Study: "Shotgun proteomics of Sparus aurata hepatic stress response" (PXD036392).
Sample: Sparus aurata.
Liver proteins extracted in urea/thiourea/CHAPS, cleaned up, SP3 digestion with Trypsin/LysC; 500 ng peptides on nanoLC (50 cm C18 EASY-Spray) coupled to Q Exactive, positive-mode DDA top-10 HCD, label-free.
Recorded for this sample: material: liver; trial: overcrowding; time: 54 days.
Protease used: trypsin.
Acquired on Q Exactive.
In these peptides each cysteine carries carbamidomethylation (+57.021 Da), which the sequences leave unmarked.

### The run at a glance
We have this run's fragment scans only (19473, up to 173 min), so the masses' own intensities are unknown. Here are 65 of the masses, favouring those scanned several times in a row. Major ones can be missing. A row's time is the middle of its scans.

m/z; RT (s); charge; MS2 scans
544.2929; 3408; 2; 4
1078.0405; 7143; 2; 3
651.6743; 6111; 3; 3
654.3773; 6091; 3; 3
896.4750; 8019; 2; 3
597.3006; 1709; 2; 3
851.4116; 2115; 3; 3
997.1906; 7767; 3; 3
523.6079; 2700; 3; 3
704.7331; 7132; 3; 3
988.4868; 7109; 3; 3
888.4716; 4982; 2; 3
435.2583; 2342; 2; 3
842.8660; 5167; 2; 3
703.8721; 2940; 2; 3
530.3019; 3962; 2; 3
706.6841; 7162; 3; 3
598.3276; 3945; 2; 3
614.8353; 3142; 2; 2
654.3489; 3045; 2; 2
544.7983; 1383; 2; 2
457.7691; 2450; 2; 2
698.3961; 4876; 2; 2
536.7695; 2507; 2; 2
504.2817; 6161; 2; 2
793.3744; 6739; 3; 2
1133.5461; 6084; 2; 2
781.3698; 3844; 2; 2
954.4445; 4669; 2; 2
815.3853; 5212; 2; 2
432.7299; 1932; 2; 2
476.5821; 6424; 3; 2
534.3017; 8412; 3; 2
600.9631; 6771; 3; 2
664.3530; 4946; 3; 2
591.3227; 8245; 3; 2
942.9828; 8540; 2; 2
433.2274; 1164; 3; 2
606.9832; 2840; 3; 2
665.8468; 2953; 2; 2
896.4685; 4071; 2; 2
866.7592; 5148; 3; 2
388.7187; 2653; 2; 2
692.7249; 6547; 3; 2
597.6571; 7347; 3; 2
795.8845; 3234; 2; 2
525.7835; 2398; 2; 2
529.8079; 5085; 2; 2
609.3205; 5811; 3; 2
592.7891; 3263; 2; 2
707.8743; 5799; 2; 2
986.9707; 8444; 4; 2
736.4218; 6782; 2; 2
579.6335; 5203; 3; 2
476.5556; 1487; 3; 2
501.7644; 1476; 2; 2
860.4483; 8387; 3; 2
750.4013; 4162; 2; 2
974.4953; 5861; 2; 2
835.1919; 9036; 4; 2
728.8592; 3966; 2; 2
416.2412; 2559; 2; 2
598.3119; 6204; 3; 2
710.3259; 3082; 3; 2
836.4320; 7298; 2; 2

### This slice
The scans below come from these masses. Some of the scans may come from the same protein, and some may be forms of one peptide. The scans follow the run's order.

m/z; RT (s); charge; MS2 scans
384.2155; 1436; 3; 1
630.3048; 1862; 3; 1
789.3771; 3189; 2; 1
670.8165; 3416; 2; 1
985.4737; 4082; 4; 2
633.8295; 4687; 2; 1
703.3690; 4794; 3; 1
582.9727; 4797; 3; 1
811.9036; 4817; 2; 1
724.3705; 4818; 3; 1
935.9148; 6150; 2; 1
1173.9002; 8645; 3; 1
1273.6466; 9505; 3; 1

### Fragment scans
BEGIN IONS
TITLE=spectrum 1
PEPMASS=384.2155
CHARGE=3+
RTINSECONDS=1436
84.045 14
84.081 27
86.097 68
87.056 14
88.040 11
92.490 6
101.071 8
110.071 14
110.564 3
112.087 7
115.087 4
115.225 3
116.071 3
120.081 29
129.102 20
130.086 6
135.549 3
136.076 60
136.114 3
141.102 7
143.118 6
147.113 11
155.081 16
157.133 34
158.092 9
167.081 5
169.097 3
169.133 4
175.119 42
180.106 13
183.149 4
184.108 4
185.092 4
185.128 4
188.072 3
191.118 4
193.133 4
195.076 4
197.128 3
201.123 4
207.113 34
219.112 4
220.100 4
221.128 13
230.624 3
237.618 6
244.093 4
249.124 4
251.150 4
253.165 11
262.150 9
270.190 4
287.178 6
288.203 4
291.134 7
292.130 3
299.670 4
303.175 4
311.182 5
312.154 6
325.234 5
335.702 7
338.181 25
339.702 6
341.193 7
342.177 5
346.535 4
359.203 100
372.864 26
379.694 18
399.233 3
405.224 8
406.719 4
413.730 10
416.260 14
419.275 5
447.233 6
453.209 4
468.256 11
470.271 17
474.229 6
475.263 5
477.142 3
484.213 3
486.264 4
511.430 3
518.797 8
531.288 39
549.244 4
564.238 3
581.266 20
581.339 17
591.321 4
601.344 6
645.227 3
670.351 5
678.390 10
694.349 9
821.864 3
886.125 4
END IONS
Ions assigned:
* 359.203 = y3
* 86.097 = Imm-L/I
* 175.119 = y1
* 470.271 = y8++
* 87.056 = a1
* 180.106 = y3++
* 468.256 = internal-RPVD
* 88.040 = Imm-D
* 413.730 = y7++
* 678.390 = internal-PLRPVD
* 262.150 = y2
* 158.092 = y1-NH3
* 518.797 = y9++
* 112.087 = Imm-R-NH3
* 341.193 = y3-H2O
* 474.229 = y4
* 312.154 = internal-PVD
* 237.618 = y4++
* 670.351 = y6
* 342.177 = y3-NH3
* 184.108 = a2
* 195.076 = b2-NH3
First choice: NPLRPVDPSR, probability 99%

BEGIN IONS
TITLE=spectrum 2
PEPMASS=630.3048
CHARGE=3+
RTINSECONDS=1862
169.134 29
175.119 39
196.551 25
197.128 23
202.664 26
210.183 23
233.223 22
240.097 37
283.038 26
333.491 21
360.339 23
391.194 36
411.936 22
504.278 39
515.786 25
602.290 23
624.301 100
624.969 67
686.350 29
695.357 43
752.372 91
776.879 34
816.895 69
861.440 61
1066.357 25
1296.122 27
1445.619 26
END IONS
Ions assigned:
* 624.301 = precursor-H2O+++
* 752.372 = y12++
* 816.895 = y13++
* 504.278 = y4
* 175.119 = y1
* 240.097 = b2-NH3
* 391.194 = y3
* 686.350 = y11-NH3++
* 515.786 = y8++
First choice: QQEDQTEREQLISER, probability 90%

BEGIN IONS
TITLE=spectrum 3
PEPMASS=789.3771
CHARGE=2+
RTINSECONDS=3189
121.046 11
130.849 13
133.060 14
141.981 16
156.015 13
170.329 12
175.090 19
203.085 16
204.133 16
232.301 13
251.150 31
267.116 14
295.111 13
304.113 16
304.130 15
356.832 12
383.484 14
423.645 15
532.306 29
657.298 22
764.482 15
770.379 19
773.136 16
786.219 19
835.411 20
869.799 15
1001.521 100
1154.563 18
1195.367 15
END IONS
Ions assigned:
* 1001.521 = y10
* 532.306 = y5
* 175.090 = a2
* 304.113 = internal-TDS
* 203.085 = b2
* 304.130 = b3
First choice: MATDSAPGDSIGSQLK, probability 90%

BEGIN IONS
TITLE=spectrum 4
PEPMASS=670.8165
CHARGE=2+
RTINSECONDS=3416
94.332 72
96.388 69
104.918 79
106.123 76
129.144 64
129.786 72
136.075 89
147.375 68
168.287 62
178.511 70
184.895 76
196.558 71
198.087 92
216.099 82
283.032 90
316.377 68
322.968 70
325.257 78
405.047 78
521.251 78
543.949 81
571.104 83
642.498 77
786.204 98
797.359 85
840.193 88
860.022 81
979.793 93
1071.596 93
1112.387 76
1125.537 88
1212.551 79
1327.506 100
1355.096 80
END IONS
Ions assigned:
* 198.087 = b2-H2O
* 1125.537 = y9
* 797.359 = y6
* 216.099 = b2
* 1212.551 = y10
* 521.251 = y4
First choice: QSLSQFEMQSR, probability 90%

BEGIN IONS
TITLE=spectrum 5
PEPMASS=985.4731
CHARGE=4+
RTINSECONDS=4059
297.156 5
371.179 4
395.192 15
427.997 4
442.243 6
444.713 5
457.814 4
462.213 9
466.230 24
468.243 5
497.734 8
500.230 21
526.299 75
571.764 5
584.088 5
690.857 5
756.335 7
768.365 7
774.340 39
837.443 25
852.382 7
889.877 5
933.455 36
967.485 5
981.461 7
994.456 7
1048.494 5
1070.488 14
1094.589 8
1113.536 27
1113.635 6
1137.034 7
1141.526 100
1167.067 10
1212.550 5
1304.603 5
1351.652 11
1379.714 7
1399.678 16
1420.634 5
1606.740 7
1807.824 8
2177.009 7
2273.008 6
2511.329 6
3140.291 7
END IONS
Ions assigned:
* 1141.526 = b10
* 526.299 = y5
* 774.340 = b6
* 933.455 = y18++
* 1113.536 = a10
* 837.443 = y8
* 466.230 = internal-PPAEA
* 500.230 = b8++
* 1399.678 = y27++
* 395.192 = internal-PPAE
* 1070.488 = b9
* 1167.067 = y22++
* 1094.589 = y10
* 756.335 = b6-H2O
* 768.365 = b14++
* 1606.740 = b15
* 1379.714 = y13
* 297.156 = internal-PQA
* 468.243 = internal-PIQE
First choice: FPEREDPQAAPPAEAPIQENGEAN(+0.98)GEVKEPVDPNAPK, probability 50%; else FPEREDPQAAPPAEAPIQEN(+0.98)GEANGEVKEPVDPNAPK, probability 35%; else something unlisted, probability 15%

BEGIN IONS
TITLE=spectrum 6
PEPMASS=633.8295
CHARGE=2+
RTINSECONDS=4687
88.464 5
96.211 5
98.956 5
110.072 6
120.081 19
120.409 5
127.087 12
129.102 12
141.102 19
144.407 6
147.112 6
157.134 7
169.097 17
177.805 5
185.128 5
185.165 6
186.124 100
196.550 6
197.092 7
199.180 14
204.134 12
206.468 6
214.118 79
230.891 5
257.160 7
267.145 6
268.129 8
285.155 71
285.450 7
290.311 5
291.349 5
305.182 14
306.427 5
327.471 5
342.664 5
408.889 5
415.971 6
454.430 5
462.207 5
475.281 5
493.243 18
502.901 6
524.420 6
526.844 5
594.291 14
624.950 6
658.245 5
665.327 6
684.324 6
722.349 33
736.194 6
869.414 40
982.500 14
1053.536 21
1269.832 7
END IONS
Ions assigned:
* 186.124 = a2
* 214.118 = b2
* 285.155 = b3
* 869.414 = y9
* 722.349 = y8
* 1053.536 = y11
* 120.081 = Imm-F
* 493.243 = y5
* 305.182 = y3
* 594.291 = y6
* 982.500 = y10
* 129.102 = y1-H2O
* 204.134 = y2
* 268.129 = b3-NH3
* 197.092 = b2-NH3
* 157.134 = internal-AI-CO
* 257.160 = a3
* 665.327 = y7
* 267.145 = b3-H2O
* 147.112 = y1
* 185.128 = internal-AI
First choice: NVAIFGATGMTGK, probability 99%

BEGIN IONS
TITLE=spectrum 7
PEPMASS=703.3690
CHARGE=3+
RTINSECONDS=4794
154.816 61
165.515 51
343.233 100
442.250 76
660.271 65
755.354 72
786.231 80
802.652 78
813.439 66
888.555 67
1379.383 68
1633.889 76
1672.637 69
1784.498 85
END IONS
Ions assigned:
* 343.233 = y3
* 755.354 = b8
* 813.439 = y8
First choice: VGDTVDAPVGPSSIAAQEAPVK, probability 60%; else something unlisted, probability 40%

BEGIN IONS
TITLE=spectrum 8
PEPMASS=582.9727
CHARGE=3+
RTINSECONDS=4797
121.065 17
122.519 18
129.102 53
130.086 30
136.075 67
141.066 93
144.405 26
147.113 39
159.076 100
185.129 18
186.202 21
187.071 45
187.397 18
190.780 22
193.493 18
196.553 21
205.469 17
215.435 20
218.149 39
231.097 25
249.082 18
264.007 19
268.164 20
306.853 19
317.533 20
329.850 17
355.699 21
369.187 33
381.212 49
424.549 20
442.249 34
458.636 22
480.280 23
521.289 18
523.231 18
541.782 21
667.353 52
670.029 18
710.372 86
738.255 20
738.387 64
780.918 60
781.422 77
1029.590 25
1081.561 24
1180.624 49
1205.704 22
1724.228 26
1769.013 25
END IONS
Ions assigned:
* 159.076 = a2
* 710.372 = y6
* 781.422 = y14++ M+1
* 136.075 = Imm-Y
* 780.918 = y14++
* 129.102 = y1-H2O
* 667.353 = internal-PDRLGQ
* 381.212 = y3
* 187.071 = b2
* 147.113 = y1
* 218.149 = y2
* 369.187 = internal-PDR
* 130.086 = y1-NH3
* 480.280 = y4
First choice: GEPDRLGQALTEVYAK, probability 90%

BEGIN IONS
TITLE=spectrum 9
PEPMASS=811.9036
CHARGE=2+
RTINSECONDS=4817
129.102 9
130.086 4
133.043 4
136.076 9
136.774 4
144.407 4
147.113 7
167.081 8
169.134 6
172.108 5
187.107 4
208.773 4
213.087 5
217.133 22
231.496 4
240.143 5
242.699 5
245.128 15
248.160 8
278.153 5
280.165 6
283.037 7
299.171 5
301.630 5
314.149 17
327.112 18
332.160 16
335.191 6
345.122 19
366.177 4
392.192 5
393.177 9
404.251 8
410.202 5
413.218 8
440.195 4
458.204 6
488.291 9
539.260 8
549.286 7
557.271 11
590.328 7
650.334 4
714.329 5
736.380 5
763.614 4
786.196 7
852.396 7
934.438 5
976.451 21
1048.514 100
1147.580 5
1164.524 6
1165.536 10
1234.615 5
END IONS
Ions assigned:
* 1048.514 = y10
* 314.149 = internal-SPF-H2O
* 332.160 = internal-SPF
* 557.271 = b6-H2O
* 129.102 = y1-H2O
* 248.160 = y2
* 549.286 = y5
* 147.113 = y1
* 852.396 = y8
* 458.204 = b5-H2O
* 335.191 = y3
* 1234.615 = y12
* 1147.580 = y11
* 934.438 = y9-NH3
* 650.334 = y6
* 130.086 = y1-NH3
First choice: GSPFSVPVSDTVDSTK, probability 90%
Probably mixed in: CPSLSTPECWGVTK/2 at m/z 811.37, with b3 345.122, y4 404.251, y5 590.328, y8 976.451

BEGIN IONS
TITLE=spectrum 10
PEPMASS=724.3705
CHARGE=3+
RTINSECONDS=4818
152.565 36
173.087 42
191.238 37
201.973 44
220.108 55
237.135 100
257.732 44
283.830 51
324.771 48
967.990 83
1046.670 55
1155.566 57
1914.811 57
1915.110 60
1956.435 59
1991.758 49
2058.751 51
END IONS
Ions assigned:
* 237.135 = b2
* 967.990 = y17++
First choice: VHIEFTEGEDRITLEGPTK, probability 60%; else something unlisted, probability 40%

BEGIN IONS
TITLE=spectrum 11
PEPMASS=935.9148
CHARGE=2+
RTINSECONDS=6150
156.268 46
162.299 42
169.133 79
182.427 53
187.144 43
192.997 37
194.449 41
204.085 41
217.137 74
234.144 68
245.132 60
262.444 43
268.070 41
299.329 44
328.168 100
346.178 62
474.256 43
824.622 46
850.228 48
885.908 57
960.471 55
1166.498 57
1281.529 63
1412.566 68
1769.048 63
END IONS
Ions assigned:
* 328.168 = b3-H2O
* 217.137 = a2
* 234.144 = y2
* 1412.566 = y12
* 1281.529 = y11
* 346.178 = b3
* 245.132 = b2
* 1166.498 = y10
First choice: LMTIMDSMNDQELDSK, probability 90%

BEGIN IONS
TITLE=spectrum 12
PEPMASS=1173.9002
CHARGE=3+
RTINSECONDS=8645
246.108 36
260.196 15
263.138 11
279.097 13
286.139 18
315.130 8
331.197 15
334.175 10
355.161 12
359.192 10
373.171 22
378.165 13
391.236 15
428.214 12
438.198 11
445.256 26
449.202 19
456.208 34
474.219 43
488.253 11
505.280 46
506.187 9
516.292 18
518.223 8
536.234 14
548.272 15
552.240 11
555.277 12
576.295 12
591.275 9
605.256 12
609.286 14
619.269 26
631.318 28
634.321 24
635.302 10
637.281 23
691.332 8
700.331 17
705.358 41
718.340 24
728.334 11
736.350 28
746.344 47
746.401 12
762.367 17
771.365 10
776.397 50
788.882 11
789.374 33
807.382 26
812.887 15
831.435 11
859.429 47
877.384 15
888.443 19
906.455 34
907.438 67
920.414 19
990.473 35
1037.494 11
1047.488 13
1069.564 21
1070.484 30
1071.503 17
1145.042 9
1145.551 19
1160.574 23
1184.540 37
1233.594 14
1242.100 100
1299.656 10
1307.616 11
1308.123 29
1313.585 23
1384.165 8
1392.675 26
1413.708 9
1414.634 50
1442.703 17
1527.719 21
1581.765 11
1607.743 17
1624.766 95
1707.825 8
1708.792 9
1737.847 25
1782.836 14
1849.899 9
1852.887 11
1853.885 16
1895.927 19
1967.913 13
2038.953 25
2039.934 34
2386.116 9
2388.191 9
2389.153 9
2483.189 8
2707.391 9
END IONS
Ions assigned:
* 1242.100 = y22++
* 1624.766 = y14
* 907.438 = y8
* 776.397 = y7
* 1414.634 = y12
* 505.280 = y4
* 474.219 = b5
* 705.358 = y6
* 1184.540 = y10
* 246.108 = b3
* 456.208 = b5-H2O
* 906.455 = b9
* 789.374 = b8-H2O
* 1308.123 = y23++ M+1
* 631.318 = internal-PPHIAD
* 736.350 = b7
* 1392.675 = y25++
* 445.256 = internal-PPHI
* 807.382 = b8
* 619.269 = b6-H2O
* 1737.847 = y15
* 2038.953 = y18
* 634.321 = y5
* 718.340 = b7-H2O
* 1313.585 = y11
* 637.281 = b6
* 373.171 = internal-SGLD
* 1527.719 = y13
* 888.443 = b9-H2O
* 1895.927 = b18
* 1145.551 = y20++ M+1
* 449.202 = internal-GLDY
* 516.292 = internal-PPHIA
* 286.139 = internal-GLD
* 1607.743 = y14-NH3
* 1853.885 = y16 M+1
* 391.236 = y3
* 260.196 = y2
* 331.197 = a4
* 812.887 = y14++
* 1233.594 = y22-NH3++
* 609.286 = a6
* 1782.836 = b17
* 378.165 = internal-DYV
* 279.097 = internal-DY
* 1967.913 = y17
* 555.277 = internal-PLTEN
* 1037.494 = b10
* 1852.887 = y16
* 263.138 = internal-YV
* 488.253 = y4-NH3
* 1307.616 = y23++
* 334.175 = internal-YVA
* 359.192 = b4
* 1145.042 = y20++
* 315.130 = internal-AEN
* 2483.189 = y22
* 1384.165 = y25-NH3++
First choice: TSGLDYVAVMPPHIADDLPLTENYMAAENMLK, probability 99%

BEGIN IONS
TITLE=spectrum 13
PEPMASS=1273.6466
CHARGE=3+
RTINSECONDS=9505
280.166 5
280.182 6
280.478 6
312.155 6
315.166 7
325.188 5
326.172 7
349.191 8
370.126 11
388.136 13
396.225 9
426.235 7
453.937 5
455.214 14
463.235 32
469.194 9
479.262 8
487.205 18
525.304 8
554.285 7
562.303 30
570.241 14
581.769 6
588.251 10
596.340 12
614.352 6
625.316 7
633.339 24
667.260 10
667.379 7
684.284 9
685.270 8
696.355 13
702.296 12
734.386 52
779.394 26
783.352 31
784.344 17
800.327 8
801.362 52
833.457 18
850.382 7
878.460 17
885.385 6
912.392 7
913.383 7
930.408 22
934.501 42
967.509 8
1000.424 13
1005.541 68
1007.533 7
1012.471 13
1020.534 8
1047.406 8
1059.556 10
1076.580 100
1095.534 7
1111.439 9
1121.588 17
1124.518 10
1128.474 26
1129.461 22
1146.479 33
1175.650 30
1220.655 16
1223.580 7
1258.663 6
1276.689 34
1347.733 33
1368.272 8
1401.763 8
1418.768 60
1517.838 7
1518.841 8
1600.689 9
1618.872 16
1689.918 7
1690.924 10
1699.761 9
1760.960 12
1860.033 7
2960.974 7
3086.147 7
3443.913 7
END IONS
Ions assigned:
* 1076.580 = y11
* 1005.541 = y10
* 1418.768 = y15
* 734.386 = y7
* 801.362 = b7
* 934.501 = y9
* 1276.689 = y13
* 1347.733 = y14
* 1146.479 = b10
* 463.235 = y4
* 783.352 = b7-H2O
* 562.303 = y5
* 1175.650 = y12
* 1128.474 = b10-H2O
* 633.339 = y6
* 1129.461 = b10-NH3
* 930.408 = b8
* 833.457 = y8
* 487.205 = b4
* 784.344 = b7-NH3
* 1618.872 = y17
* 570.241 = b5-H2O
* 388.136 = b3
* 702.296 = b6
* 1760.960 = y19
* 370.126 = b3-H2O
* 588.251 = b5
* 1690.924 = y18 M+1
* 1059.556 = y11-NH3
* 684.284 = b6-H2O
* 469.194 = b4-H2O
* 349.191 = y3
* 1518.841 = y16 M+1
* 685.270 = b6-NH3
* 912.392 = b8-H2O
* 1689.918 = y18
* 315.166 = internal-VTN
* 913.383 = b8-NH3
* 1517.838 = y16
* 1860.033 = y20
First choice: EEEVTNVESEP(+15.99)EVEVAATVAATVAATVAATVTAVNMAK via the M+1 peak, probability 90%

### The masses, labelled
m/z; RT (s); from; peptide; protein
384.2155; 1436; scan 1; NPLRPVDPSR; EIF4G1
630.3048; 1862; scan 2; QQEDQTEREQLISER; Ig-like domain-containing protein (A0A671UTS9)
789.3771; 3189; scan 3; MATDSAPGDSIGSQLK; sfpq
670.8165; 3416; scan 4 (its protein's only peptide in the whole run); QSLSQFEMQSR; CPSF6 (rests on one peptide)
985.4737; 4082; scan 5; FPEREDPQAAPPAEAPIQENGEAN(+0.98)GEVKEPVDPNAPK (site uncertain); HDLBP
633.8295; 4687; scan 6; NVAIFGATGMTGK; BLVRB
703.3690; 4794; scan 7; VGDTVDAPVGPSSIAAQEAPVK (uncertain); EIF4G1, if the peptide is right
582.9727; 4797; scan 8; GEPDRLGQALTEVYAK; HDLBP
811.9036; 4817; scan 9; GSPFSVPVSDTVDSTK; flna
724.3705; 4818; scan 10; VHIEFTEGEDRITLEGPTK (uncertain); HDLBP, if the peptide is right
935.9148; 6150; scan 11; LMTIMDSMNDQELDSK; SRP54
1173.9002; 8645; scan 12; TSGLDYVAVMPPHIADDLPLTENYMAAENMLK; BLVRB
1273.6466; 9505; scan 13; EEEVTNVESEP(+15.99)EVEVAATVAATVAATVAATVTAVNMAK via the M+1 peak; EIF4G1

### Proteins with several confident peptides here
- Scans 1 and 13: 2 peptides of Eukaryotic translation initiation factor 4 gamma, 1a (EIF4G1, A0A671UT41). These scans cover residues 450-487 and 785-794 of its 1791 residues. Scan 7 may belong here too.
- Scans 5 and 8: 2 peptides of Vigilin (HDLBP, A0A671VJ82). These scans cover residues 349-364 and 913-949 of its 1274 residues. Scan 10 may belong here too.
- Scans 6 and 12: 2 peptides of Biliverdin reductase B (BLVRB, A0A671VDX8). These scans cover residues 7-19 and 142-173 of its 207 residues.